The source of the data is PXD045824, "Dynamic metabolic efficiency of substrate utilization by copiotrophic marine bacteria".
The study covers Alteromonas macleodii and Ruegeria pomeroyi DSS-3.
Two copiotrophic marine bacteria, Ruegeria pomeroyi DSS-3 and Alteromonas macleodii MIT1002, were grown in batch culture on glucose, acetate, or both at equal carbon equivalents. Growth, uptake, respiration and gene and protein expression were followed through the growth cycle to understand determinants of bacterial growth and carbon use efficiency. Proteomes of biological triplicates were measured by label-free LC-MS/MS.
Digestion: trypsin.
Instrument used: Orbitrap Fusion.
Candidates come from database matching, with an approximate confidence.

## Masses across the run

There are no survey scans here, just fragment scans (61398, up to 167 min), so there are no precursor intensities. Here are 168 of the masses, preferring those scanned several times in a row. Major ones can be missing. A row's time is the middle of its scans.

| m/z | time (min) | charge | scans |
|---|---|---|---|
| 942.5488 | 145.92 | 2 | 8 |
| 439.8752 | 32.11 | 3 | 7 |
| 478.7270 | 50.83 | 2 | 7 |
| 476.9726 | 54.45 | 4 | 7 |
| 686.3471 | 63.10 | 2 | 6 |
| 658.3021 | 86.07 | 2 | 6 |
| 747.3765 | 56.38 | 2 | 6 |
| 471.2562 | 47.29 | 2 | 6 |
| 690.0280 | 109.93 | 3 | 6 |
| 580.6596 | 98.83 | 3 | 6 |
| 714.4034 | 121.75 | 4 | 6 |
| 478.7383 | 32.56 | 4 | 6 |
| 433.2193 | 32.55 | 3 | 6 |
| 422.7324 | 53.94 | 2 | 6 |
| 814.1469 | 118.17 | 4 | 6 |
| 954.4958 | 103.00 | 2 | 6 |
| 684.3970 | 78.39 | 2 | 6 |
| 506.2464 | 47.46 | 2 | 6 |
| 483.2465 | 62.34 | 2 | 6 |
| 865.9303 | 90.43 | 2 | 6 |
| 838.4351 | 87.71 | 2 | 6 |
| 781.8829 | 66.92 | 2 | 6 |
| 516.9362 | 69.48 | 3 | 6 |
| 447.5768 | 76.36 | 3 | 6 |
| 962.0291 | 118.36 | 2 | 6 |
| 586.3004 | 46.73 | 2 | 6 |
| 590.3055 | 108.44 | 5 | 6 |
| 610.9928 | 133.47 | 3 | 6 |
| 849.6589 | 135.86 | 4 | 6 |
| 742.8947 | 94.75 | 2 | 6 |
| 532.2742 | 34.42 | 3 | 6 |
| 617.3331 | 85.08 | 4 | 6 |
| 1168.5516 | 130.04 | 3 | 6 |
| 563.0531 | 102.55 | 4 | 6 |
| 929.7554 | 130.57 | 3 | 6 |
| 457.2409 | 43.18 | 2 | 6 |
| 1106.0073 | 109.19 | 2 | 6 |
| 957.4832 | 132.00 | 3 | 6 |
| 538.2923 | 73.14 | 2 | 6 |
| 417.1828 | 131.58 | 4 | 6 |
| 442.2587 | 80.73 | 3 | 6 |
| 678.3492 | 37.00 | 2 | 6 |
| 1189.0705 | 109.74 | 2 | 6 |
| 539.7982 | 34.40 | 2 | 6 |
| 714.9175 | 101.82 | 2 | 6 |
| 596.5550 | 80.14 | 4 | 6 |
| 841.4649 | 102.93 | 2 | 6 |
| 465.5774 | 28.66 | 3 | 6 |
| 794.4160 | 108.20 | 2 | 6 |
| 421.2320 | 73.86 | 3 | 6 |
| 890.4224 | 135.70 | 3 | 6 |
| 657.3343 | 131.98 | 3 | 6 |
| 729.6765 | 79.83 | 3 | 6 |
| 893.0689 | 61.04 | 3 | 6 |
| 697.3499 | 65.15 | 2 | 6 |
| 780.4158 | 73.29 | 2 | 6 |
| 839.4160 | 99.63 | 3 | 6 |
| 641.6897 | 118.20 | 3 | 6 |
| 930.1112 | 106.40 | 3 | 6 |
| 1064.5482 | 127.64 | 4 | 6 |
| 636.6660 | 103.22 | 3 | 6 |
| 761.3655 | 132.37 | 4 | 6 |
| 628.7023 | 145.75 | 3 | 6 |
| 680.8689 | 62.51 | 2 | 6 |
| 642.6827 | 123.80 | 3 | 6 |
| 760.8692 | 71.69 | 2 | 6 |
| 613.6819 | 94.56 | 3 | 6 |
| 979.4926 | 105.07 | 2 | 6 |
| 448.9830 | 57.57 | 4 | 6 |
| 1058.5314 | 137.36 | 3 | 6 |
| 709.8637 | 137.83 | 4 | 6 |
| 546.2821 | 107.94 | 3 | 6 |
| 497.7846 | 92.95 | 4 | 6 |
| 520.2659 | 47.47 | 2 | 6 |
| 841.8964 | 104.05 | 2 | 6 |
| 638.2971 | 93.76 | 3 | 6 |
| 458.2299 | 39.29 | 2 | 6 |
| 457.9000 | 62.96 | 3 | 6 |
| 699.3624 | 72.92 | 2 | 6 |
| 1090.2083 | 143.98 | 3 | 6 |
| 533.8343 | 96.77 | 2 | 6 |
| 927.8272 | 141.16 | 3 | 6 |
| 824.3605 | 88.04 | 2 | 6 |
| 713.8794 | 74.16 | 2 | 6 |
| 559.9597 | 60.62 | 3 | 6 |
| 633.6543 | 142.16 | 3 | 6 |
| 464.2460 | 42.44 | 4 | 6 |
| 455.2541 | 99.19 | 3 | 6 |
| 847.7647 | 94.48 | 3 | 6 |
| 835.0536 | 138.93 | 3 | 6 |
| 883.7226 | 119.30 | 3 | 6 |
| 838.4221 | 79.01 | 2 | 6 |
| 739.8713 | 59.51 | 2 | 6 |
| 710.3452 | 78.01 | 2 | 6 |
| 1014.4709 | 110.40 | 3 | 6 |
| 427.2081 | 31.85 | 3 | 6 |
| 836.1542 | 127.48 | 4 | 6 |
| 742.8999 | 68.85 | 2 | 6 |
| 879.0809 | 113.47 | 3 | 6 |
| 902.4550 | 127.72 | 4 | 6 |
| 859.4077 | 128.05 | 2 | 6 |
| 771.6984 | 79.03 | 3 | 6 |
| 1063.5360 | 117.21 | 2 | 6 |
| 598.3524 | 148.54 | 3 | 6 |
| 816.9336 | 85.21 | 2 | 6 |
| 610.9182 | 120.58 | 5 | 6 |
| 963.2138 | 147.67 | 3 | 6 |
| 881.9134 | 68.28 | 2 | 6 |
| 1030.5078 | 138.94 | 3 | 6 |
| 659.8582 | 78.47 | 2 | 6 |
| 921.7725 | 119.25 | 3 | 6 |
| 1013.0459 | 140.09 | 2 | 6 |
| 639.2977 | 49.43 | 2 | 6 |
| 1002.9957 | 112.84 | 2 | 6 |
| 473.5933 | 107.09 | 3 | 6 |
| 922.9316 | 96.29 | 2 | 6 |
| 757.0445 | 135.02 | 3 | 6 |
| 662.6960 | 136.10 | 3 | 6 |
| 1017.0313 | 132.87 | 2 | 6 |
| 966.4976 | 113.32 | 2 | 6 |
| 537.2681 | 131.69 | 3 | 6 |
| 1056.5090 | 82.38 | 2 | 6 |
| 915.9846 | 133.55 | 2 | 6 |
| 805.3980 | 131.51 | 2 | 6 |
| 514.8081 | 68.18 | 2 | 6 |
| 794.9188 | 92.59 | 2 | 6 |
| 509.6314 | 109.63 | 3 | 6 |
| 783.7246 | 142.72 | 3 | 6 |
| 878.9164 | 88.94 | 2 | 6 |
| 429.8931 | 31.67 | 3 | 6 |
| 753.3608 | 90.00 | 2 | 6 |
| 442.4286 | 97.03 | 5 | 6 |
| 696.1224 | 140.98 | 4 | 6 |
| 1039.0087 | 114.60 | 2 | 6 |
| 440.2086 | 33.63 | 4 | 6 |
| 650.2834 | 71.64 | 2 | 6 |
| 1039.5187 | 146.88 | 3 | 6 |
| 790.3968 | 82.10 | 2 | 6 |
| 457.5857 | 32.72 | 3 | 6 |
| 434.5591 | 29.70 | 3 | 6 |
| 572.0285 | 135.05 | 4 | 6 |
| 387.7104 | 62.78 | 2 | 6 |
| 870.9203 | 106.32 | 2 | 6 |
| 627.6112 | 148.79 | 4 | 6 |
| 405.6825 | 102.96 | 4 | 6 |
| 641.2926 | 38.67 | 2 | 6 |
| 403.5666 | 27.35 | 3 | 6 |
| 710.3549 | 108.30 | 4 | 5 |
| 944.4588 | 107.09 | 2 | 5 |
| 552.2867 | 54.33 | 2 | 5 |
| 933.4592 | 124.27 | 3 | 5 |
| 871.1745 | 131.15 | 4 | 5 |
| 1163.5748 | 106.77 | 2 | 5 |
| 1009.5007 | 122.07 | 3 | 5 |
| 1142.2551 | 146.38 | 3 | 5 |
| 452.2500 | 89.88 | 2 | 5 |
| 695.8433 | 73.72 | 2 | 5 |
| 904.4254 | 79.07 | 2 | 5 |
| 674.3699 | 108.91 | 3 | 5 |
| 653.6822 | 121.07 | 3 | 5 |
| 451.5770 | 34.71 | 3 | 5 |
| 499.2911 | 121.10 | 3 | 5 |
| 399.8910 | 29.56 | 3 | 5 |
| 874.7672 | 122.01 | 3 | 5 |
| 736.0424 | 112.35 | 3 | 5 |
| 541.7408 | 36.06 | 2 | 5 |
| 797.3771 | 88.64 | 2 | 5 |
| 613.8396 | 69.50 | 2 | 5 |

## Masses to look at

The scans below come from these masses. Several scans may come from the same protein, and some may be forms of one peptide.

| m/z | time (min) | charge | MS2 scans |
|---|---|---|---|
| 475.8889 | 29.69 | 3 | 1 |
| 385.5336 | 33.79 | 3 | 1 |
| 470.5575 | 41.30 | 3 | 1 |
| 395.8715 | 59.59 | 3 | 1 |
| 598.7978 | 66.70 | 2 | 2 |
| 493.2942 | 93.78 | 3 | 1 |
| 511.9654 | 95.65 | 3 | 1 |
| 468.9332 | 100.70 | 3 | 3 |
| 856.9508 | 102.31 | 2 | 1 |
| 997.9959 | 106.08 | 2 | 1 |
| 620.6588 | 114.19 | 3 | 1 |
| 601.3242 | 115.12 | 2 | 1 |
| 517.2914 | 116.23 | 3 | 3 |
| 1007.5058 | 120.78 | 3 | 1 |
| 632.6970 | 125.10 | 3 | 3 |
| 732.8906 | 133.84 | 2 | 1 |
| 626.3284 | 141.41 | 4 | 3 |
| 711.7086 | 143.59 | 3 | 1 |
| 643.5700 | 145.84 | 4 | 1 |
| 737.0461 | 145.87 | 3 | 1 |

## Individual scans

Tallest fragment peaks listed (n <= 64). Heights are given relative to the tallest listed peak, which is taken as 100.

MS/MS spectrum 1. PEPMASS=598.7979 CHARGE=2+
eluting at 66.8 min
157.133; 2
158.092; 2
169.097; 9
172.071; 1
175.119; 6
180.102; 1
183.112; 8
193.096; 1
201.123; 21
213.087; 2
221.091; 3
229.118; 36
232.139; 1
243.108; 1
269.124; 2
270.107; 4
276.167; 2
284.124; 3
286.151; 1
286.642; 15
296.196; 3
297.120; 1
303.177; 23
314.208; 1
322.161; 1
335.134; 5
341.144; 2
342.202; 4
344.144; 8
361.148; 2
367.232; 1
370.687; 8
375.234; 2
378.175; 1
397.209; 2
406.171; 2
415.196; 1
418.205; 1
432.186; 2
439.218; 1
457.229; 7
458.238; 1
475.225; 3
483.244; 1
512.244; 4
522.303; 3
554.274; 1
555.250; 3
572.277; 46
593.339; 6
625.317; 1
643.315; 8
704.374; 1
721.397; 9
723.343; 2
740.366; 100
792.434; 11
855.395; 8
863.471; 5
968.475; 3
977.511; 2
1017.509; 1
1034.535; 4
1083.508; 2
Assignment: LDLDPAPGDAGR
Estimated confidence: 99%
Alternatives: none
From: Pyruvate kinase (pyk, Q5LMG3)
Peak annotations:
157.133; 2 none
158.092; 2 y1-NH3
169.097; 9 internal-PA
172.071; 1 none
175.119; 6 y1
180.102; 1 none
183.112; 8 none
193.096; 1 none
201.123; 21 a2
213.087; 2 internal-DP
221.091; 3 none
229.118; 36 b2
232.139; 1 y2
243.108; 1 none
269.124; 2 none
270.107; 4 internal-PGD
276.167; 2 none
284.124; 3 internal-DPA
286.151; 1 y3-NH3
286.642; 15 y6++
296.196; 3 none
297.120; 1 none
303.177; 23 y3
314.208; 1 a3
322.161; 1 y7++
335.134; 5 none
341.144; 2 internal-APGD
342.202; 4 b3
344.144; 8 internal-DLD
361.148; 2 none
367.232; 1 none
370.687; 8 y8++
375.234; 2 none
378.175; 1 none
397.209; 2 internal-LDPA
406.171; 2 none
415.196; 1 none
418.205; 1 y4
432.186; 2 none
439.218; 1 b4-H2O
457.229; 7 b4
458.238; 1 none
475.225; 3 y5
483.244; 1 none
512.244; 4 none
522.303; 3 none
554.274; 1 none
555.250; 3 y6-NH3
572.277; 46 y6
593.339; 6 none
625.317; 1 b6
643.315; 8 y7
704.374; 1 none
721.397; 9 none
723.343; 2 y8-NH3
740.366; 100 y8
792.434; 11 none
855.395; 8 y9
863.471; 5 none
968.475; 3 y10
977.511; 2 none
1017.509; 1 none
1034.535; 4 none
1083.508; 2 y11

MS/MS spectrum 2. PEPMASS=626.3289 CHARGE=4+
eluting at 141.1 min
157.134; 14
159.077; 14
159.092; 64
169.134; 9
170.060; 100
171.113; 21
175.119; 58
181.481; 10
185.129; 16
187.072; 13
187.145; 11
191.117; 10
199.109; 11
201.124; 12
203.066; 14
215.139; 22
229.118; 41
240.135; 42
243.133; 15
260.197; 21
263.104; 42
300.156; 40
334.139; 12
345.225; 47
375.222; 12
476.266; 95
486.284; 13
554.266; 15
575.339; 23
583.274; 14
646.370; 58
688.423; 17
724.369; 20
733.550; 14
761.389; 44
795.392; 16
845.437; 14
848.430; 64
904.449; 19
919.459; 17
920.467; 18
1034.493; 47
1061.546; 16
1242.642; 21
Assignment: IEKPAAVEAFDAILDASDGIMVAR
Estimated confidence: 90%
Alternatives: none
From: Pyruvate kinase (pyk, Q5LMG3)
Peak annotations:
157.134; 14 internal-AI-CO
159.077; 14 internal-AS
159.092; 64 none
169.134; 9 none
170.060; 100 none
171.113; 21 internal-AV
175.119; 58 y1
181.481; 10 none
185.129; 16 internal-AI
187.072; 13 internal-DA
187.145; 11 none
191.117; 10 none
199.109; 11 none
201.124; 12 internal-VE-CO
203.066; 14 internal-SD
215.139; 22 a2
229.118; 41 internal-VE
240.135; 42 internal-PAA
243.133; 15 b2
260.197; 21 none
263.104; 42 internal-FD
300.156; 40 internal-AVE
334.139; 12 internal-AFD
345.225; 47 y3
375.222; 12 none
476.266; 95 y4
486.284; 13 none
554.266; 15 none
575.339; 23 none
583.274; 14 none
646.370; 58 y6
688.423; 17 none
724.369; 20 none
733.550; 14 none
761.389; 44 y7
795.392; 16 none
845.437; 14 none
848.430; 64 y8
904.449; 19 none
919.459; 17 y9
920.467; 18 b18-NH3++
1034.493; 47 y10
1061.546; 16 none
1242.642; 21 b12

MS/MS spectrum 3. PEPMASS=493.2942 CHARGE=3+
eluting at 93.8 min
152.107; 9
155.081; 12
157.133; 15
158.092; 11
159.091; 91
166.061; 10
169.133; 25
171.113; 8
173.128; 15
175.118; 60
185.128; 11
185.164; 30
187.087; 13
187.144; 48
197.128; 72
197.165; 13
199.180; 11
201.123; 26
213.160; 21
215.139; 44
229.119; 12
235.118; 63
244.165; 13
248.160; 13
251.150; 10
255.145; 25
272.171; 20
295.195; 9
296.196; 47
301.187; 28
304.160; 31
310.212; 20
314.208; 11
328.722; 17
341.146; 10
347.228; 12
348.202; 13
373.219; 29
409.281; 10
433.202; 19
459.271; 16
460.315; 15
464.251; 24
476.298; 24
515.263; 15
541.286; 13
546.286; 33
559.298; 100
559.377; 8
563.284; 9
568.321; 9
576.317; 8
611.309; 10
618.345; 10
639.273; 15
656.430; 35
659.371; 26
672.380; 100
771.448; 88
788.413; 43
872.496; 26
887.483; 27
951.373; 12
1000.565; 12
Assignment: KIPHLVEIIEER selected as M+2
Estimated confidence: 99%
Alternatives: none
From: Large ribosomal subunit protein uL30 (rpmD, Q5LW40)
Peak annotations:
152.107; 9 none
155.081; 12 none
157.133; 15 none
158.092; 11 y1-NH3
159.091; 91 none
166.061; 10 none
169.133; 25 none
171.113; 8 none
173.128; 15 none
175.118; 60 y1
185.128; 11 none
185.164; 30 none
187.087; 13 none
187.144; 48 none
197.128; 72 none
197.165; 13 none
199.180; 11 none
201.123; 26 none
213.160; 21 none
215.139; 44 none
229.119; 12 none
235.118; 63 none
244.165; 13 none
248.160; 13 none
251.150; 10 none
255.145; 25 none
272.171; 20 none
295.195; 9 b5++
296.196; 47 none
301.187; 28 none
304.160; 31 y2
310.212; 20 none
314.208; 11 none
328.722; 17 none
341.146; 10 none
347.228; 12 none
348.202; 13 none
373.219; 29 none
409.281; 10 none
433.202; 19 y3
459.271; 16 b4-NH3
460.315; 15 none
464.251; 24 none
476.298; 24 b4
515.263; 15 none
541.286; 13 none
546.286; 33 y4
559.298; 100 none
559.377; 8 none
563.284; 9 none
568.321; 9 none
576.317; 8 none
611.309; 10 none
618.345; 10 none
639.273; 15 none
656.430; 35 none
659.371; 26 y5
672.380; 100 none
771.448; 88 none
788.413; 43 y6
872.496; 26 none
887.483; 27 y7
951.373; 12 none
1000.565; 12 y8

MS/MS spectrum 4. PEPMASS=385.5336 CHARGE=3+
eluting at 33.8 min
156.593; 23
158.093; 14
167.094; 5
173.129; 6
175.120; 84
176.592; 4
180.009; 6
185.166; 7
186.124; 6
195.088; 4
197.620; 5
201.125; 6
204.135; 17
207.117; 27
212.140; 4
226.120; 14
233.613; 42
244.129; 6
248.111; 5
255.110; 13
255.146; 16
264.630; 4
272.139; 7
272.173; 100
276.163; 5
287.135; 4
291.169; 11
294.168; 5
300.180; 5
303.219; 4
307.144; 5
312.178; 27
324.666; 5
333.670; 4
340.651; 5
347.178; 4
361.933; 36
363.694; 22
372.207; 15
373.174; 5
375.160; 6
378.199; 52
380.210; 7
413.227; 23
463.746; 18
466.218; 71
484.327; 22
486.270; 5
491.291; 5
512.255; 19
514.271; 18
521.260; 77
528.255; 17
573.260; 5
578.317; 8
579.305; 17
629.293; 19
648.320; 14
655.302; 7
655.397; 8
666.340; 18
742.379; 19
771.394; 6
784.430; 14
Assignment: LDRLEDTHR
Estimated confidence: 99%
Alternatives: none
From: Recombinase XerC (SPO3129, Q5LNS4)
Peak annotations:
156.593; 23 y2++
158.093; 14 y1-NH3
167.094; 5 none
173.129; 6 none
175.120; 84 y1
176.592; 4 none
180.009; 6 none
185.166; 7 none
186.124; 6 none
195.088; 4 none
197.620; 5 none
201.125; 6 a2
204.135; 17 none
207.117; 27 y3++
212.140; 4 none
226.120; 14 none
233.613; 42 none
244.129; 6 none
248.111; 5 none
255.110; 13 none
255.146; 16 none
264.630; 4 y4++
272.139; 7 none
272.173; 100 none
276.163; 5 none
287.135; 4 none
291.169; 11 none
294.168; 5 none
300.180; 5 none
303.219; 4 none
307.144; 5 none
312.178; 27 y2
324.666; 5 none
333.670; 4 none
340.651; 5 none
347.178; 4 none
361.933; 36 none
363.694; 22 none
372.207; 15 none
373.174; 5 none
375.160; 6 none
378.199; 52 none
380.210; 7 none
413.227; 23 y3
463.746; 18 y7++
466.218; 71 none
484.327; 22 none
486.270; 5 none
491.291; 5 none
512.255; 19 y8-H2O++
514.271; 18 none
521.260; 77 y8++
528.255; 17 y4
573.260; 5 none
578.317; 8 none
579.305; 17 none
629.293; 19 none
648.320; 14 none
655.302; 7 none
655.397; 8 none
666.340; 18 none
742.379; 19 b6
771.394; 6 none
784.430; 14 none
Further peaks fit a co-eluting peptide: RHGDLSISSGK, charge 3, m/z 386.21; its peaks: 204.135 y2, 291.169 y3, 294.168 b2, 378.199 y4, 466.218 b4, 578.317 y6, 579.305 b5

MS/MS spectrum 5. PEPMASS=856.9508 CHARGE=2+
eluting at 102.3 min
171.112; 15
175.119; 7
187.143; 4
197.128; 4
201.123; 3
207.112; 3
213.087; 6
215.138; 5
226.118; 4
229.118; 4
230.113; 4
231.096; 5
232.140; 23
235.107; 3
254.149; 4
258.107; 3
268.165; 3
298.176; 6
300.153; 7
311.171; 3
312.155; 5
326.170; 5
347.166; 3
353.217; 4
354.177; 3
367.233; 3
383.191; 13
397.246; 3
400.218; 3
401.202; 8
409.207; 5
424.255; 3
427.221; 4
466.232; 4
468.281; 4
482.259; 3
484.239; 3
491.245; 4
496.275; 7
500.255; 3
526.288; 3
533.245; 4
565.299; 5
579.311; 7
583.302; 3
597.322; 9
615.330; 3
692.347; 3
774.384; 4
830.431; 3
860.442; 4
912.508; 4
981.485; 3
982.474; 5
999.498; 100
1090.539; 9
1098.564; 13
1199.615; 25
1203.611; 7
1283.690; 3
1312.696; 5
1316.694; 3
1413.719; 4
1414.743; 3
Assignment: AVETLTVPQGALWDGR
Estimated confidence: 99%
Alternatives: none
From: tRNA(Ile)-lysidine synthase (tilS, Q5LNU7)
Peak annotations:
171.112; 15 b2
175.119; 7 y1
187.143; 4 internal-TL-CO
197.128; 4 internal-VP
201.123; 3 internal-TV
207.112; 3 none
213.087; 6 internal-ET-H2O
215.138; 5 internal-TL
226.118; 4 internal-PQ
229.118; 4 internal-VE
230.113; 4 none
231.096; 5 internal-ET
232.140; 23 y2
235.107; 3 none
254.149; 4 none
258.107; 3 none
268.165; 3 none
298.176; 6 internal-TVP
300.153; 7 b3
311.171; 3 none
312.155; 5 none
326.170; 5 none
347.166; 3 y3
353.217; 4 none
354.177; 3 internal-PQGA
367.233; 3 none
383.191; 13 b4-H2O
397.246; 3 none
400.218; 3 none
401.202; 8 b4
409.207; 5 none
424.255; 3 none
427.221; 4 none
466.232; 4 none
468.281; 4 none
482.259; 3 none
484.239; 3 none
491.245; 4 y9-H2O++
496.275; 7 b5-H2O
500.255; 3 y9++
526.288; 3 none
533.245; 4 y4
565.299; 5 none
579.311; 7 none
583.302; 3 none
597.322; 9 b6-H2O
615.330; 3 b6
692.347; 3 none
774.384; 4 y7
830.431; 3 none
860.442; 4 none
912.508; 4 none
981.485; 3 y9-H2O
982.474; 5 y9-NH3
999.498; 100 y9
1090.539; 9 none
1098.564; 13 y10
1199.615; 25 y11
1203.611; 7 none
1283.690; 3 none
1312.696; 5 y12
1316.694; 3 none
1413.719; 4 none
1414.743; 3 none

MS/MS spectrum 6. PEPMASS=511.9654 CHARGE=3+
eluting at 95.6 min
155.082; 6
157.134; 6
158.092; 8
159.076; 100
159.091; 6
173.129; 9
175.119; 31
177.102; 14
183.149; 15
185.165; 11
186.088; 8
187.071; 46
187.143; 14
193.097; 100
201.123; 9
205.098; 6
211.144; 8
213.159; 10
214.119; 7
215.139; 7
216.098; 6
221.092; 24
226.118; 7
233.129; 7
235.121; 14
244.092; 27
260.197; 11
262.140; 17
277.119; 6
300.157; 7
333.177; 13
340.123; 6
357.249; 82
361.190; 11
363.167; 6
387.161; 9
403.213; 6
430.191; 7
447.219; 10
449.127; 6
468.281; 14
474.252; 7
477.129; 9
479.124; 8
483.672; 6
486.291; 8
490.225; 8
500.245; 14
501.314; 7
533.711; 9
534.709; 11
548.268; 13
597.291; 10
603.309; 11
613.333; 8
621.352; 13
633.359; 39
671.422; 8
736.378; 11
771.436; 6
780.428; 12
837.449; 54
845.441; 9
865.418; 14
Assignment: KIPHLVEIIEERG selected as M+1
Estimated confidence: 60%
Alternatives: none
From: Large ribosomal subunit protein uL30 (rpmD, Q5LW40), if the peptide is right
Peak annotations:
155.082; 6 none
157.134; 6 none
158.092; 8 none
159.076; 100 none
159.091; 6 none
173.129; 9 none
175.119; 31 none
177.102; 14 none
183.149; 15 none
185.165; 11 none
186.088; 8 none
187.071; 46 none
187.143; 14 none
193.097; 100 none
201.123; 9 none
205.098; 6 none
211.144; 8 none
213.159; 10 none
214.119; 7 none
215.139; 7 none
216.098; 6 none
221.092; 24 none
226.118; 7 none
233.129; 7 none
235.121; 14 none
244.092; 27 none
260.197; 11 none
262.140; 17 none
277.119; 6 none
300.157; 7 none
333.177; 13 none
340.123; 6 none
357.249; 82 none
361.190; 11 y3
363.167; 6 none
387.161; 9 none
403.213; 6 none
430.191; 7 none
447.219; 10 none
449.127; 6 none
468.281; 14 none
474.252; 7 none
477.129; 9 none
479.124; 8 none
483.672; 6 none
486.291; 8 none
490.225; 8 y4
500.245; 14 none
501.314; 7 none
533.711; 9 none
534.709; 11 none
548.268; 13 none
597.291; 10 none
603.309; 11 y5
613.333; 8 none
621.352; 13 none
633.359; 39 none
671.422; 8 b6-NH3
736.378; 11 none
771.436; 6 none
780.428; 12 none
837.449; 54 none
845.441; 9 y7
865.418; 14 none

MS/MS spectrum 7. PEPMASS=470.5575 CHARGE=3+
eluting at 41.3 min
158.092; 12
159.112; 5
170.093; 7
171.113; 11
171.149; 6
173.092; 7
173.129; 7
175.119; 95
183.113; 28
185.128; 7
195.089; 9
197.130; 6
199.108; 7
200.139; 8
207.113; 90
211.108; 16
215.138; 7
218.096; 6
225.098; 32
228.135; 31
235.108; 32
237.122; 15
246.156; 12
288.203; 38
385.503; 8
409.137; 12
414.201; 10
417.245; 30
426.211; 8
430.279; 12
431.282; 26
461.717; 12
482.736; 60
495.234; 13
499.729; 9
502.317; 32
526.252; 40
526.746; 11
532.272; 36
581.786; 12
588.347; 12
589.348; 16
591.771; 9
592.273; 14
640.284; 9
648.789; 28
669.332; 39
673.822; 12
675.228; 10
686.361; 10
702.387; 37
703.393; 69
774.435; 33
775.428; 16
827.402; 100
Assignment: LNMSHGTHDEIR
Estimated confidence: 99%
Alternatives: none
From: Pyruvate kinase (pyk, Q5LMG3)
Peak annotations:
158.092; 12 y1-NH3
159.112; 5 none
170.093; 7 none
171.113; 11 none
171.149; 6 none
173.092; 7 none
173.129; 7 none
175.119; 95 y1
183.113; 28 none
185.128; 7 none
195.089; 9 internal-HG
197.130; 6 none
199.108; 7 none
200.139; 8 a2
207.113; 90 none
211.108; 16 b2-NH3
215.138; 7 none
218.096; 6 none
225.098; 32 internal-SH
228.135; 31 b2
235.108; 32 none
237.122; 15 none
246.156; 12 none
288.203; 38 y2
385.503; 8 none
409.137; 12 none
414.201; 10 y7++
417.245; 30 y3
426.211; 8 none
430.279; 12 none
431.282; 26 none
461.717; 12 none
482.736; 60 y8++
495.234; 13 none
499.729; 9 none
502.317; 32 none
526.252; 40 y9++
526.746; 11 none
532.272; 36 y4
581.786; 12 none
588.347; 12 none
589.348; 16 none
591.771; 9 y10++
592.273; 14 none
640.284; 9 b6
648.789; 28 y11++
669.332; 39 y5
673.822; 12 none
675.228; 10 none
686.361; 10 none
702.387; 37 none
703.393; 69 none
774.435; 33 none
775.428; 16 none
827.402; 100 y7

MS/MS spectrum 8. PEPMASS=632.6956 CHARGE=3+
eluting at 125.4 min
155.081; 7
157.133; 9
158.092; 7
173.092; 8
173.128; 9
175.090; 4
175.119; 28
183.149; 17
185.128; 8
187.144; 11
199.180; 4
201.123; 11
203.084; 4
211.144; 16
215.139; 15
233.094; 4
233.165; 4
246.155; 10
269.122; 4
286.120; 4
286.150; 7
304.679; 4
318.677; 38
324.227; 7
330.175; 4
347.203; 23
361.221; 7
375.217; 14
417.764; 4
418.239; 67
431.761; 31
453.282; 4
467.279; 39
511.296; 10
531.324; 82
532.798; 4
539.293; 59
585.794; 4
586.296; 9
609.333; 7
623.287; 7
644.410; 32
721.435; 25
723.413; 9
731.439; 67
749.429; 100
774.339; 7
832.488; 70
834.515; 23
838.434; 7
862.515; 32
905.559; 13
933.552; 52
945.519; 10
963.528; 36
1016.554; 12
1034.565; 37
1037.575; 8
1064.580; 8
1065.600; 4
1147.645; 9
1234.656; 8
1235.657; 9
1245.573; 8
Assignment: ERPGVPIIAMTSLLATAR
Estimated confidence: 98%
Alternatives: none
From: Pyruvate kinase (pyk, Q5LMG3)
Peak annotations:
155.081; 7 internal-PG
157.133; 9 internal-IA-CO
158.092; 7 y1-NH3
173.092; 8 internal-AT
173.128; 9 internal-SL-CO
175.090; 4 internal-AM-CO
175.119; 28 y1
183.149; 17 internal-PI-CO
185.128; 8 internal-IA
187.144; 11 none
199.180; 4 none
201.123; 11 internal-SL
203.084; 4 internal-AM
211.144; 16 internal-PI
215.139; 15 none
233.094; 4 internal-MT
233.165; 4 none
246.155; 10 y2
269.122; 4 b2-NH3
286.120; 4 none
286.150; 7 b2
304.679; 4 none
318.677; 38 b6++
324.227; 7 internal-PII
330.175; 4 y3-NH3
347.203; 23 y3
361.221; 7 none
375.217; 14 b7++
417.764; 4 none
418.239; 67 y4
431.761; 31 b8++
453.282; 4 none
467.279; 39 b9++
511.296; 10 a5
531.324; 82 y5
532.798; 4 b10++
539.293; 59 b5
585.794; 4 none
586.296; 9 none
609.333; 7 none
623.287; 7 none
644.410; 32 y6
721.435; 25 a7
723.413; 9 none
731.439; 67 y7
749.429; 100 b7
774.339; 7 none
832.488; 70 y8
834.515; 23 a8
838.434; 7 none
862.515; 32 b8
905.559; 13 a9
933.552; 52 b9
945.519; 10 y9-H2O
963.528; 36 y9
1016.554; 12 y10-H2O
1034.565; 37 y10
1037.575; 8 none
1064.580; 8 none
1065.600; 4 none
1147.645; 9 y11
1234.656; 8 b12-H2O
1235.657; 9 b12-H2O isotope
1245.573; 8 none

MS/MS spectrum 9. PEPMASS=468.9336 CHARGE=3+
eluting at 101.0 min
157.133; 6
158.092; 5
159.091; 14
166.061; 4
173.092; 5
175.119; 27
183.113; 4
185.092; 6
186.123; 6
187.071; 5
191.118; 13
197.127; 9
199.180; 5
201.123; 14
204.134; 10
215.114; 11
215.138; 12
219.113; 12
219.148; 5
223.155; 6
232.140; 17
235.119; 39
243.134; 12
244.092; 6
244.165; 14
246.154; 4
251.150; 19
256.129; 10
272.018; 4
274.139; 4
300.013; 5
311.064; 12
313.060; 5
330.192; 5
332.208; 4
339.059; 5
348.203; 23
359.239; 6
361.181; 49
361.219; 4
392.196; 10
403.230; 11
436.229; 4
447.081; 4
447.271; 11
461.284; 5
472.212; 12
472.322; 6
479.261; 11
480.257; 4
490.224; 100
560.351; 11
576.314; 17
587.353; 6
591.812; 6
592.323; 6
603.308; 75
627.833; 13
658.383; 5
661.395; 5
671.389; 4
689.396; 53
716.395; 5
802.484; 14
Assignment: IPHLVEIIEERG
Estimated confidence: 99%
Alternatives: none
From: Large ribosomal subunit protein uL30 (rpmD, Q5LW40)
Peak annotations:
157.133; 6 none
158.092; 5 none
159.091; 14 none
166.061; 4 none
173.092; 5 none
175.119; 27 none
183.113; 4 none
185.092; 6 none
186.123; 6 none
187.071; 5 none
191.118; 13 none
197.127; 9 none
199.180; 5 none
201.123; 14 none
204.134; 10 none
215.114; 11 y2-NH3
215.138; 12 internal-EI-CO
219.113; 12 none
219.148; 5 none
223.155; 6 internal-HL-CO
232.140; 17 y2
235.119; 39 internal-PH
243.134; 12 internal-EI
244.092; 6 none
244.165; 14 none
246.154; 4 none
251.150; 19 internal-HL
256.129; 10 none
272.018; 4 none
274.139; 4 none
300.013; 5 none
311.064; 12 none
313.060; 5 none
330.192; 5 b3-H2O
332.208; 4 none
339.059; 5 none
348.203; 23 b3
359.239; 6 none
361.181; 49 y3
361.219; 4 none
392.196; 10 none
403.230; 11 none
436.229; 4 none
447.081; 4 none
447.271; 11 internal-PHLV
461.284; 5 b4
472.212; 12 y4-H2O
472.322; 6 none
479.261; 11 internal-HLVE
480.257; 4 none
490.224; 100 y4
560.351; 11 b5
576.314; 17 internal-PHLVE
587.353; 6 none
591.812; 6 none
592.323; 6 none
603.308; 75 y5
627.833; 13 none
658.383; 5 none
661.395; 5 none
671.389; 4 b6-H2O
689.396; 53 b6
716.395; 5 y6
802.484; 14 b7

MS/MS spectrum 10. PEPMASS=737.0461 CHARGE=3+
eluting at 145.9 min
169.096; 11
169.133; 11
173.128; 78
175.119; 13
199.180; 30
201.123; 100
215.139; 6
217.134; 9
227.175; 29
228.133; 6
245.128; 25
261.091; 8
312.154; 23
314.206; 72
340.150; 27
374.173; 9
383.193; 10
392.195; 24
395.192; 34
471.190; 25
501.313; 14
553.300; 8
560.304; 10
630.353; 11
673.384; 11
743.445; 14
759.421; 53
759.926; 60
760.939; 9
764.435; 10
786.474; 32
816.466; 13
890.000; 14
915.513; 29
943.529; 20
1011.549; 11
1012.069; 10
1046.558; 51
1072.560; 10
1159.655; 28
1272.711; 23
Assignment: AGVLTAHMHSVLRDGFREGR
Estimated confidence: 20%
Alternatives: SLPTHAASKPVAM[Oxidation]IPNC[Carbamidomethyl]AATR, probability 10%
Peak annotations for the first candidate:
169.096; 11 none
169.133; 11 none
173.128; 78 none
175.119; 13 y1
199.180; 30 none
201.123; 100 none
215.139; 6 none
217.134; 9 none
227.175; 29 none
228.133; 6 b3
245.128; 25 none
261.091; 8 none
312.154; 23 none
314.206; 72 none
340.150; 27 none
374.173; 9 none
383.193; 10 none
392.195; 24 none
395.192; 34 none
471.190; 25 none
501.313; 14 none
553.300; 8 y9++
560.304; 10 none
630.353; 11 none
673.384; 11 none
743.445; 14 none
759.421; 53 none
759.926; 60 none
760.939; 9 none
764.435; 10 none
786.474; 32 none
816.466; 13 none
890.000; 14 none
915.513; 29 none
943.529; 20 none
1011.549; 11 none
1012.069; 10 none
1046.558; 51 none
1072.560; 10 none
1159.655; 28 none
1272.711; 23 none

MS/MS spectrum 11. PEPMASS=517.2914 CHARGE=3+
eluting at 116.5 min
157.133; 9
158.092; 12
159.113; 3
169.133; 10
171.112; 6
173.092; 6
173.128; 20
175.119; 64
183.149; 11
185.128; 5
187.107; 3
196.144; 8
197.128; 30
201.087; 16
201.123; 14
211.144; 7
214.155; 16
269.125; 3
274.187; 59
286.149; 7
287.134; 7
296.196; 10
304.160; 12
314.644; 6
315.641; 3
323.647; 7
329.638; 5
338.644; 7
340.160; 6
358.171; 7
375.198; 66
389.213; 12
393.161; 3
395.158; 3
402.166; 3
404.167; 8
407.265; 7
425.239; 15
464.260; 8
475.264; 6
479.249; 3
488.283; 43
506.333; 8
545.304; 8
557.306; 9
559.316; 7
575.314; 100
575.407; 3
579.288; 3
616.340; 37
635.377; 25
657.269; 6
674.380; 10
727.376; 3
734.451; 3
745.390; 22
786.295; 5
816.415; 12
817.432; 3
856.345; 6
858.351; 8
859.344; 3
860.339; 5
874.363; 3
Assignment: not identified

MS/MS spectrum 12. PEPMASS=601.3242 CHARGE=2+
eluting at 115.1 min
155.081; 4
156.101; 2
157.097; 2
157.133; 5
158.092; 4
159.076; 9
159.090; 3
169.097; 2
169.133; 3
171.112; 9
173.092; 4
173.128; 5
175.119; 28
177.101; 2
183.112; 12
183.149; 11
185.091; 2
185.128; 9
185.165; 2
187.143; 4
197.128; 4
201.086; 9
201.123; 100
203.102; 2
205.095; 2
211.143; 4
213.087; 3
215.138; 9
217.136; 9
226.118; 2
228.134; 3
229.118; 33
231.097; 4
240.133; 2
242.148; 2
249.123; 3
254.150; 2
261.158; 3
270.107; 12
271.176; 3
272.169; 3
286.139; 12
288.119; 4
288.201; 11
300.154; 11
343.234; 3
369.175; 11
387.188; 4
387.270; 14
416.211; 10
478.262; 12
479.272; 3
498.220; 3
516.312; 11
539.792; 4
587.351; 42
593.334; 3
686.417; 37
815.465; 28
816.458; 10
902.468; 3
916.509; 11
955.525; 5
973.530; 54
Assignment: DLGTEVAEVLR
Estimated confidence: 99%
Alternatives: none
From: Recombinase XerC (SPO3129, Q5LNS4)
Peak annotations:
155.081; 4 none
156.101; 2 none
157.097; 2 none
157.133; 5 none
158.092; 4 y1-NH3
159.076; 9 internal-GT
159.090; 3 none
169.097; 2 none
169.133; 3 none
171.112; 9 internal-LG
173.092; 4 internal-AE-CO
173.128; 5 none
175.119; 28 y1
177.101; 2 none
183.112; 12 none
183.149; 11 none
185.091; 2 none
185.128; 9 none
185.165; 2 none
187.143; 4 none
197.128; 4 none
201.086; 9 internal-AE
201.123; 100 a2
203.102; 2 internal-TE-CO
205.095; 2 none
211.143; 4 none
213.087; 3 internal-TE-H2O
215.138; 9 none
217.136; 9 none
226.118; 2 none
228.134; 3 none
229.118; 33 b2
231.097; 4 internal-TE
240.133; 2 none
242.148; 2 none
249.123; 3 none
254.150; 2 none
261.158; 3 none
270.107; 12 internal-GTE-H2O
271.176; 3 y2-NH3
272.169; 3 none
286.139; 12 b3
288.119; 4 internal-GTE
288.201; 11 y2
300.154; 11 internal-EVA
343.234; 3 none
369.175; 11 b4-H2O
387.188; 4 b4
387.270; 14 y3
416.211; 10 none
478.262; 12 y9-H2O++
479.272; 3 none
498.220; 3 b5-H2O
516.312; 11 y4
539.792; 4 none
587.351; 42 y5
593.334; 3 none
686.417; 37 y6
815.465; 28 y7
816.458; 10 none
902.468; 3 none
916.509; 11 y8
955.525; 5 y9-H2O
973.530; 54 y9

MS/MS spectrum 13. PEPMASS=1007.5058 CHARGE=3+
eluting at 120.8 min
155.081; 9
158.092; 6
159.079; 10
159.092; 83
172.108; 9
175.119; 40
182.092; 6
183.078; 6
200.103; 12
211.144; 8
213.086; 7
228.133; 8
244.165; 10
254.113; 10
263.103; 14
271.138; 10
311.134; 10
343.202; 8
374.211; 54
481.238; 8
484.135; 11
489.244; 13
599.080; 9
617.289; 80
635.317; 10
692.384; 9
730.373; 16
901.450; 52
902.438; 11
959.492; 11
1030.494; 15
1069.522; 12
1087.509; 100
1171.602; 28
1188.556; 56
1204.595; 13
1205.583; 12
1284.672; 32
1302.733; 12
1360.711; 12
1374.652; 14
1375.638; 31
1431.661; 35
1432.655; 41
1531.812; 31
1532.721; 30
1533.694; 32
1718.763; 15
Assignment: QAAGLGLPHETLLWTGWTGEGNLQDQAR selected as M+1
Estimated confidence: 99%
Alternatives: none
From: tRNA(Ile)-lysidine synthase (tilS, Q5LNU7)
Peak annotations:
155.081; 9 none
158.092; 6 y1-NH3
159.079; 10 none
159.092; 83 W immonium
172.108; 9 a2
175.119; 40 y1
182.092; 6 b2-H2O
183.078; 6 b2-NH3
200.103; 12 b2
211.144; 8 internal-LP
213.086; 7 none
228.133; 8 internal-NL
244.165; 10 none
254.113; 10 b3-NH3
263.103; 14 none
271.138; 10 b3
311.134; 10 b4-NH3
343.202; 8 none
374.211; 54 y3
481.238; 8 b6-NH3
484.135; 11 none
489.244; 13 y4
599.080; 9 none
617.289; 80 y5
635.317; 10 none
692.384; 9 none
730.373; 16 y6
901.450; 52 y8
902.438; 11 none
959.492; 11 none
1030.494; 15 y9
1069.522; 12 y10-H2O
1087.509; 100 y10
1171.602; 28 b12-NH3
1188.556; 56 y11
1204.595; 13 none
1205.583; 12 none
1284.672; 32 b13-NH3
1302.733; 12 none
1360.711; 12 none
1374.652; 14 y12
1375.638; 31 none
1431.661; 35 y13
1432.655; 41 y13 isotope
1531.812; 31 none
1532.721; 30 y14
1533.694; 32 none
1718.763; 15 y15

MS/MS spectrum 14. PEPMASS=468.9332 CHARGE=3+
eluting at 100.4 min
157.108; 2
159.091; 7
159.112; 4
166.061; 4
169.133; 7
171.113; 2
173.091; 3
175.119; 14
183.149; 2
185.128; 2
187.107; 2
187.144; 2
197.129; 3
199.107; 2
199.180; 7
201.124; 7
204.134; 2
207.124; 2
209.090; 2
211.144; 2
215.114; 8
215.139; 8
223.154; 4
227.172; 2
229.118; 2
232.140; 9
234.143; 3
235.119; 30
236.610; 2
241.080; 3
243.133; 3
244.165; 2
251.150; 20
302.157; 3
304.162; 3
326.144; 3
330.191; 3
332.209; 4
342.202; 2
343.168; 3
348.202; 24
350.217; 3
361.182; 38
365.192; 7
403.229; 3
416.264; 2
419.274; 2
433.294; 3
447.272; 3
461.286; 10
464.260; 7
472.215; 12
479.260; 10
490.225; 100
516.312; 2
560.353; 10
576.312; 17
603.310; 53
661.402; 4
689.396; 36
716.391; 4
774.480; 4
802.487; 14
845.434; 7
Same precursor as scan 9. The peaks in common include scan 9's b5, b6, b7, y2, y3, y4, y5 and y6.
Assignment: IPHLVEIIEERG
Estimated confidence: 99%
Alternatives: none
From: Large ribosomal subunit protein uL30 (rpmD, Q5LW40)
Peak annotations:
157.108; 2 none
159.091; 7 none
159.112; 4 none
166.061; 4 none
169.133; 7 none
171.113; 2 none
173.091; 3 none
175.119; 14 none
183.149; 2 a2
185.128; 2 none
187.107; 2 none
187.144; 2 none
197.129; 3 none
199.107; 2 none
199.180; 7 none
201.124; 7 internal-VE-CO
204.134; 2 none
207.124; 2 internal-PH-CO
209.090; 2 none
211.144; 2 b2
215.114; 8 y2-NH3
215.139; 8 internal-EI-CO
223.154; 4 internal-HL-CO
227.172; 2 none
229.118; 2 internal-VE
232.140; 9 y2
234.143; 3 none
235.119; 30 internal-PH
236.610; 2 y4-H2O++
241.080; 3 none
243.133; 3 internal-EI
244.165; 2 none
251.150; 20 internal-HL
302.157; 3 y5++
304.162; 3 none
326.144; 3 none
330.191; 3 b3-H2O
332.209; 4 none
342.202; 2 internal-LVE
343.168; 3 y3-H2O
348.202; 24 b3
350.217; 3 internal-HLV
361.182; 38 y3
365.192; 7 none
403.229; 3 none
416.264; 2 none
419.274; 2 none
433.294; 3 a4
447.272; 3 internal-PHLV
461.286; 10 b4
464.260; 7 none
472.215; 12 y4-H2O
479.260; 10 internal-HLVE
490.225; 100 y4
516.312; 2 none
560.353; 10 b5
576.312; 17 internal-PHLVE
603.310; 53 y5
661.402; 4 a6
689.396; 36 b6
716.391; 4 y6
774.480; 4 none
802.487; 14 b7
845.434; 7 y7

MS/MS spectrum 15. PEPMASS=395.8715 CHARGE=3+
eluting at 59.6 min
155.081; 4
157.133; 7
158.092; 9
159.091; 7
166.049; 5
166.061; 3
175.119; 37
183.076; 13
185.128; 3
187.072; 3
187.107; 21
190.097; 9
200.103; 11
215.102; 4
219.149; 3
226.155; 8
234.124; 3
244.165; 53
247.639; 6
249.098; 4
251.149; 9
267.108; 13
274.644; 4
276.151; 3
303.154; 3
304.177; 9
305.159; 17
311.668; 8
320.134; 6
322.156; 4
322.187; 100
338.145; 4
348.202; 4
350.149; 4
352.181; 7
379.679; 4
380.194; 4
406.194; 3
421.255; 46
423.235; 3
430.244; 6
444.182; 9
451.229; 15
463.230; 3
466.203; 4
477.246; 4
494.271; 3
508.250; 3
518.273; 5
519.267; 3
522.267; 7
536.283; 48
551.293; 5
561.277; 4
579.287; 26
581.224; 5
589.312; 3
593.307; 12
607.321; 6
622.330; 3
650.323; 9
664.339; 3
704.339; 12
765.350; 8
Assignment: ALHEAGADVFR
Estimated confidence: 99%
Alternatives: none
From: Pyruvate kinase (pyk, Q5LMG3)
Peak annotations:
155.081; 4 none
157.133; 7 a2
158.092; 9 y1-NH3
159.091; 7 none
166.049; 5 none
166.061; 3 none
175.119; 37 y1
183.076; 13 none
185.128; 3 b2
187.072; 3 internal-AD
187.107; 21 internal-DV-CO
190.097; 9 none
200.103; 11 internal-AGA
215.102; 4 internal-DV
219.149; 3 none
226.155; 8 none
234.124; 3 none
244.165; 53 none
247.639; 6 none
249.098; 4 internal-HE-H2O
251.149; 9 internal-LH
267.108; 13 internal-HE
274.644; 4 none
276.151; 3 none
303.154; 3 none
304.177; 9 b3-H2O
305.159; 17 y2-NH3
311.668; 8 none
320.134; 6 internal-HEA-H2O
322.156; 4 none
322.187; 100 b3
338.145; 4 internal-HEA
348.202; 4 none
350.149; 4 none
352.181; 7 none
379.679; 4 none
380.194; 4 internal-LHE
406.194; 3 none
421.255; 46 y3
423.235; 3 a4
430.244; 6 none
444.182; 9 none
451.229; 15 b4
463.230; 3 none
466.203; 4 none
477.246; 4 none
494.271; 3 a5
508.250; 3 none
518.273; 5 y4-H2O
519.267; 3 none
522.267; 7 b5
536.283; 48 y4
551.293; 5 a6
561.277; 4 b6-H2O
579.287; 26 b6
581.224; 5 none
589.312; 3 y5-H2O
593.307; 12 precursor++
607.321; 6 y5
622.330; 3 a7
650.323; 9 b7
664.339; 3 y6
704.339; 12 none
765.350; 8 b8

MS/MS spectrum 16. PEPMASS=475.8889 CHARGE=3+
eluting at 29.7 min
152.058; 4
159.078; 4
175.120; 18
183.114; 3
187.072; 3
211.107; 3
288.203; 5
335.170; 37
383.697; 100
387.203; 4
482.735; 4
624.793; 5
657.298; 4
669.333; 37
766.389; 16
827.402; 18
Relative to scan 7, the neutral mass is about 15.99 Da heavier. The peaks in common include that scan's y1, y2, y5, y7 and y8++.
Assignment: LNM[Oxidation]SHGTHDEIR
Estimated confidence: 90%
Alternatives: none
From: Pyruvate kinase (pyk, Q5LMG3)
Peak annotations:
152.058; 4 none
159.078; 4 internal-GT
175.120; 18 y1
183.114; 3 none
187.072; 3 none
211.107; 3 b2-NH3
288.203; 5 y2
335.170; 37 y5++
383.697; 100 none
387.203; 4 none
482.735; 4 y8++
624.793; 5 none
657.298; 4 none
669.333; 37 y5
766.389; 16 none
827.402; 18 y7

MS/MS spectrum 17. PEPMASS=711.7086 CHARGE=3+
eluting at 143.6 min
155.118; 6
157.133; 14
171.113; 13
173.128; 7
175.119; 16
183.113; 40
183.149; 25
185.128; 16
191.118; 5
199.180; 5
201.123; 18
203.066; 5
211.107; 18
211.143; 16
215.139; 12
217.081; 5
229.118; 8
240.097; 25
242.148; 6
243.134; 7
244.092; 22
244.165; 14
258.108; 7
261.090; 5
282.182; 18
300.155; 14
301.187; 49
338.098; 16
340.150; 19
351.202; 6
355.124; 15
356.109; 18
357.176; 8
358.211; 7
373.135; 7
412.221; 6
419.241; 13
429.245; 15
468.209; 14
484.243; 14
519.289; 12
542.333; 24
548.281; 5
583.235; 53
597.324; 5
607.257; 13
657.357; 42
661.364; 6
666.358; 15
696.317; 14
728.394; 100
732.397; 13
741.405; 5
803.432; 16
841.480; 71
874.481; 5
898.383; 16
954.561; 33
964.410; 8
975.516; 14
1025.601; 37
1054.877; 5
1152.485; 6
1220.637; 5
Assignment: [Gln->pyro-Glu]-QVEQDLDSPIAILADLQGPK
Estimated confidence: 99%
Alternatives: none
From: Pyruvate kinase (pyk, Q5LMG3)
Peak annotations:
155.118; 6 none
157.133; 14 internal-IA-CO
171.113; 13 none
173.128; 7 none
175.119; 16 none
183.113; 40 a2
183.149; 25 internal-PI-CO
185.128; 16 internal-IA
191.118; 5 none
199.180; 5 none
201.123; 18 internal-VE-CO
203.066; 5 internal-DS
211.107; 18 b2
211.143; 16 internal-PI
215.139; 12 none
217.081; 5 none
229.118; 8 internal-VE
240.097; 25 internal-EQ-H2O
242.148; 6 internal-LQ
243.134; 7 none
244.092; 22 internal-QD
244.165; 14 y2
258.108; 7 internal-EQ
261.090; 5 none
282.182; 18 internal-PIA
300.155; 14 internal-LAD
301.187; 49 y3
338.098; 16 none
340.150; 19 b3
351.202; 6 none
355.124; 15 internal-EQD-H2O
356.109; 18 none
357.176; 8 internal-VEQ
358.211; 7 none
373.135; 7 internal-EQD
412.221; 6 y4-NH3
419.241; 13 none
429.245; 15 y4
468.209; 14 b4
484.243; 14 none
519.289; 12 none
542.333; 24 y5
548.281; 5 none
583.235; 53 b5
597.324; 5 none
607.257; 13 none
657.357; 42 y6
661.364; 6 none
666.358; 15 none
696.317; 14 b6
728.394; 100 y7
732.397; 13 none
741.405; 5 none
803.432; 16 none
841.480; 71 y8
874.481; 5 none
898.383; 16 b8
954.561; 33 y9
964.410; 8 none
975.516; 14 none
1025.601; 37 y10
1054.877; 5 none
1152.485; 6 none
1220.637; 5 none
Further peaks fit a co-eluting peptide: AFGTSISPWIVTAAALEPFR, charge 3, m/z 712.05; its peaks: 175.119 y1, 419.241 y3, 548.281 y4, 661.364 y5, 874.481 y8

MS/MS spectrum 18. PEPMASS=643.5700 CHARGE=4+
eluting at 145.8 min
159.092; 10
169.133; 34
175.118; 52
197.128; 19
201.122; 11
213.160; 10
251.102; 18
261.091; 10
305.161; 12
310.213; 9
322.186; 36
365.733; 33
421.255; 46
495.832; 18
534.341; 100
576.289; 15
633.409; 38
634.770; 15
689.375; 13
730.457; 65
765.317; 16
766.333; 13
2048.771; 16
Assignment: unassigned

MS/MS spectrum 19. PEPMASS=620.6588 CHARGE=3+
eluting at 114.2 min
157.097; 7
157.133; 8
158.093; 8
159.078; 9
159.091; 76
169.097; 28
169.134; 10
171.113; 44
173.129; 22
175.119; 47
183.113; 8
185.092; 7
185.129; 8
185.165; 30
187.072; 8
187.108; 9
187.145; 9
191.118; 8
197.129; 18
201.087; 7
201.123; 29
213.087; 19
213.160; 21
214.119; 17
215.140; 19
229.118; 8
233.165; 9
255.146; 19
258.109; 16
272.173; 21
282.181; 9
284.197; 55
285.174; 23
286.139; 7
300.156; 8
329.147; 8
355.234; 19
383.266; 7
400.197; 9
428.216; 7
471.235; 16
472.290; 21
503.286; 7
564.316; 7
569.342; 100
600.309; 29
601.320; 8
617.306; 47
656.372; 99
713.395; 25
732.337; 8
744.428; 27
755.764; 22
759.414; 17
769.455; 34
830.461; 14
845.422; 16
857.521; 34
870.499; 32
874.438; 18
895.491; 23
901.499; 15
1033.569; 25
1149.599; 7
Assignment: GGVWAADAVYTISPSLPR
Estimated confidence: 99%
Alternatives: none
From: Lipoprotein, putative (SPO2773, Q5LPS6)
Peak annotations:
157.097; 7 internal-GV
157.133; 8 none
158.093; 8 y1-NH3
159.078; 9 internal-AD-CO
159.091; 76 W immonium
169.097; 28 none
169.134; 10 none
171.113; 44 internal-AV
173.129; 22 internal-IS-CO
175.119; 47 y1
183.113; 8 internal-IS-H2O
185.092; 7 internal-SP
185.129; 8 none
185.165; 30 none
187.072; 8 internal-AD
187.108; 9 none
187.145; 9 internal-TI-CO
191.118; 8 none
197.129; 18 internal-TI-H2O
201.087; 7 none
201.123; 29 internal-IS
213.087; 19 none
213.160; 21 none
214.119; 17 b3
215.140; 19 internal-TI
229.118; 8 none
233.165; 9 none
255.146; 19 y2-NH3
258.109; 16 internal-AAD
272.173; 21 y2
282.181; 9 none
284.197; 55 none
285.174; 23 y5++
286.139; 7 internal-DAV
300.156; 8 none
329.147; 8 internal-AADA
355.234; 19 none
383.266; 7 none
400.197; 9 b4
428.216; 7 none
471.235; 16 b5
472.290; 21 y4
503.286; 7 none
564.316; 7 none
569.342; 100 y5
600.309; 29 none
601.320; 8 none
617.306; 47 none
656.372; 99 y6
713.395; 25 none
732.337; 8 none
744.428; 27 none
755.764; 22 none
759.414; 17 none
769.455; 34 y7
830.461; 14 none
845.422; 16 none
857.521; 34 none
870.499; 32 y8
874.438; 18 none
895.491; 23 none
901.499; 15 none
1033.569; 25 y9
1149.599; 7 none

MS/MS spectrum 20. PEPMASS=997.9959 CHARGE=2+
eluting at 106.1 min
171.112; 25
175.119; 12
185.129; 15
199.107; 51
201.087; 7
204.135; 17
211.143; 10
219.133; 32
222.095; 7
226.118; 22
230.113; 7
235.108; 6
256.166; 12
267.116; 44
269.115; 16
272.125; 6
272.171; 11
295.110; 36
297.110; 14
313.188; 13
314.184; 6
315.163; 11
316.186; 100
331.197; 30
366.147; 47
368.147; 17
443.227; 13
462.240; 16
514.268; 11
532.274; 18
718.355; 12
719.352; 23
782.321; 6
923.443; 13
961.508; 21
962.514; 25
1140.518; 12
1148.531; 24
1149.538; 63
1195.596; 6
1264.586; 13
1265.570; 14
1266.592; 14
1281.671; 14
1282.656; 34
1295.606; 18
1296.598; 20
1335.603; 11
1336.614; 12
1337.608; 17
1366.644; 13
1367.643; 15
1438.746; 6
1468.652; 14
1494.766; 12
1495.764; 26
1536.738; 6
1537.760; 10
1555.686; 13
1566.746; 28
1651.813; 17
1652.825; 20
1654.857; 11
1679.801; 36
Assignment: TIDAEVVVAHC[Carbamidomethyl]AENGIPTV
Estimated confidence: 90%
Alternatives: none
From: Lipoprotein, putative (SPO2773, Q5LPS6)
Peak annotations:
171.112; 25 none
175.119; 12 none
185.129; 15 none
199.107; 51 none
201.087; 7 none
204.135; 17 none
211.143; 10 none
219.133; 32 y2
222.095; 7 none
226.118; 22 none
230.113; 7 none
235.108; 6 none
256.166; 12 none
267.116; 44 none
269.115; 16 none
272.125; 6 none
272.171; 11 none
295.110; 36 none
297.110; 14 none
313.188; 13 none
314.184; 6 none
315.163; 11 none
316.186; 100 y3
331.197; 30 none
366.147; 47 none
368.147; 17 none
443.227; 13 none
462.240; 16 none
514.268; 11 none
532.274; 18 none
718.355; 12 none
719.352; 23 none
782.321; 6 none
923.443; 13 none
961.508; 21 none
962.514; 25 none
1140.518; 12 none
1148.531; 24 none
1149.538; 63 none
1195.596; 6 b11
1264.586; 13 none
1265.570; 14 none
1266.592; 14 b12
1281.671; 14 none
1282.656; 34 none
1295.606; 18 none
1296.598; 20 none
1335.603; 11 none
1336.614; 12 none
1337.608; 17 none
1366.644; 13 none
1367.643; 15 none
1438.746; 6 none
1468.652; 14 none
1494.766; 12 none
1495.764; 26 none
1536.738; 6 none
1537.760; 10 none
1555.686; 13 none
1566.746; 28 b15
1651.813; 17 a16
1652.825; 20 a16 isotope
1654.857; 11 none
1679.801; 36 b16

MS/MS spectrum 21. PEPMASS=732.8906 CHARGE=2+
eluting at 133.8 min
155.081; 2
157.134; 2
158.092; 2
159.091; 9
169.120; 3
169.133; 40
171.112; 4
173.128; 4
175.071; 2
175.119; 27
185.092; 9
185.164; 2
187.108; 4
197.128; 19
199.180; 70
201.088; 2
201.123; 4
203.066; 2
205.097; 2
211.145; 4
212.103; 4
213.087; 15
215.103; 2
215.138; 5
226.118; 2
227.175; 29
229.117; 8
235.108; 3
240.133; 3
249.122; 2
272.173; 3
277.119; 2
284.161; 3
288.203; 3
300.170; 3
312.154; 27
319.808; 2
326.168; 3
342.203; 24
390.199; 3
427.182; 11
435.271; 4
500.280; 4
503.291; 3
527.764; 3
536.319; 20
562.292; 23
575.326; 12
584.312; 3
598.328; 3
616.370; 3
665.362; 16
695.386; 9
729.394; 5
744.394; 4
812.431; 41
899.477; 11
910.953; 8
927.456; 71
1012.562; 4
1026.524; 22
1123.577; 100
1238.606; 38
Assignment: LLDPVDFETFLR
Estimated confidence: 99%
Alternatives: none
From: Recombinase XerC (SPO3129, Q5LNS4)
Peak annotations:
155.081; 2 none
157.134; 2 none
158.092; 2 y1-NH3
159.091; 9 none
169.120; 3 none
169.133; 40 internal-PV-CO
171.112; 4 none
173.128; 4 none
175.071; 2 none
175.119; 27 y1
185.092; 9 internal-DP-CO
185.164; 2 none
187.108; 4 internal-VD-CO
197.128; 19 internal-PV
199.180; 70 a2
201.088; 2 none
201.123; 4 internal-LD-CO
203.066; 2 none
205.097; 2 none
211.145; 4 none
212.103; 4 none
213.087; 15 internal-DP
215.103; 2 internal-VD
215.138; 5 none
226.118; 2 none
227.175; 29 b2
229.117; 8 internal-LD
235.108; 3 none
240.133; 3 none
249.122; 2 internal-TF
272.173; 3 none
277.119; 2 internal-FE
284.161; 3 none
288.203; 3 y2
300.170; 3 none
312.154; 27 internal-DPV
319.808; 2 none
326.168; 3 internal-LDP
342.203; 24 b3
390.199; 3 none
427.182; 11 internal-DPVD
435.271; 4 y3
500.280; 4 none
503.291; 3 none
527.764; 3 none
536.319; 20 y4
562.292; 23 y9++
575.326; 12 none
584.312; 3 none
598.328; 3 none
616.370; 3 none
665.362; 16 y5
695.386; 9 none
729.394; 5 none
744.394; 4 none
812.431; 41 y6
899.477; 11 none
910.953; 8 none
927.456; 71 y7
1012.562; 4 none
1026.524; 22 y8
1123.577; 100 y9
1238.606; 38 y10

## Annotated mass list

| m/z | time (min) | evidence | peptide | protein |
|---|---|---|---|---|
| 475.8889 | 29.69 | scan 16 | LNM[Oxidation]SHGTHDEIR | pyk |
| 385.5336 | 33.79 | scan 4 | LDRLEDTHR | Recombinase XerC (Q5LNS4) |
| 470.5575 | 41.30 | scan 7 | LNMSHGTHDEIR | pyk |
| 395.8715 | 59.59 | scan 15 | ALHEAGADVFR | pyk |
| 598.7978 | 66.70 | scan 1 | LDLDPAPGDAGR | pyk |
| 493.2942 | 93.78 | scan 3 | KIPHLVEIIEER selected as M+2 | rpmD |
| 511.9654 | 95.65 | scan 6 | KIPHLVEIIEERG selected as M+1 (uncertain) | rpmD, if the peptide is right |
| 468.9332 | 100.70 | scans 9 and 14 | IPHLVEIIEERG | rpmD |
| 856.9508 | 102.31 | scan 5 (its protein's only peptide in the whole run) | AVETLTVPQGALWDGR | tilS (rests on one peptide) |
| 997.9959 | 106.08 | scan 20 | TIDAEVVVAHC[Carbamidomethyl]AENGIPTV | Lipoprotein, putative (Q5LPS6) |
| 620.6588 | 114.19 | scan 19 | GGVWAADAVYTISPSLPR | Lipoprotein, putative (Q5LPS6) |
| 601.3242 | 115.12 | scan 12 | DLGTEVAEVLR | Recombinase XerC (Q5LNS4) |
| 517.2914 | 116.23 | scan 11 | no label | - |
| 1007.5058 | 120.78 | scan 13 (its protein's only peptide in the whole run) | QAAGLGLPHETLLWTGWTGEGNLQDQAR selected as M+1 | tilS (rests on one peptide) |
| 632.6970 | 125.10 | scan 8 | ERPGVPIIAMTSLLATAR | pyk |
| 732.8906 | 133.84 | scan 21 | LLDPVDFETFLR | Recombinase XerC (Q5LNS4) |
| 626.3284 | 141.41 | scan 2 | IEKPAAVEAFDAILDASDGIMVAR | pyk |
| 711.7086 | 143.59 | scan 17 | [Gln->pyro-Glu]-QVEQDLDSPIAILADLQGPK | pyk |
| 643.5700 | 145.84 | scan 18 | no label | - |
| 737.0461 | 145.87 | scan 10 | AGVLTAHMHSVLRDGFREGR (only a guess) | - |

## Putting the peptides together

- Scans 1, 2, 7, 8, 15, 16 and 17: 6 peptides of Pyruvate kinase (pyk, Q5LMG3). These scans cover residues 25-47, 55-74, 95-106, 218-241 and 389-406 of its 481 residues.
- Scans 3, 9 and 14: 2 peptides of Large ribosomal subunit protein uL30 (rpmD, Q5LW40). These scans cover residues 50-62 of its 62 residues. Scan 6 may belong here too.
- Scans 4, 12 and 21: 3 peptides of Recombinase XerC (SPO3129, Q5LNS4). These scans cover residues 59-67 and 90-112 of its 235 residues.
- Scans 5 and 13: 2 peptides of tRNA(Ile)-lysidine synthase (tilS, Q5LNU7). These scans cover residues 77-104 and 325-340 of its 419 residues.
- Scans 19 and 20: 2 peptides of Lipoprotein, putative (SPO2773, Q5LPS6). These scans cover residues 89-106 and 110-128 of its 128 residues.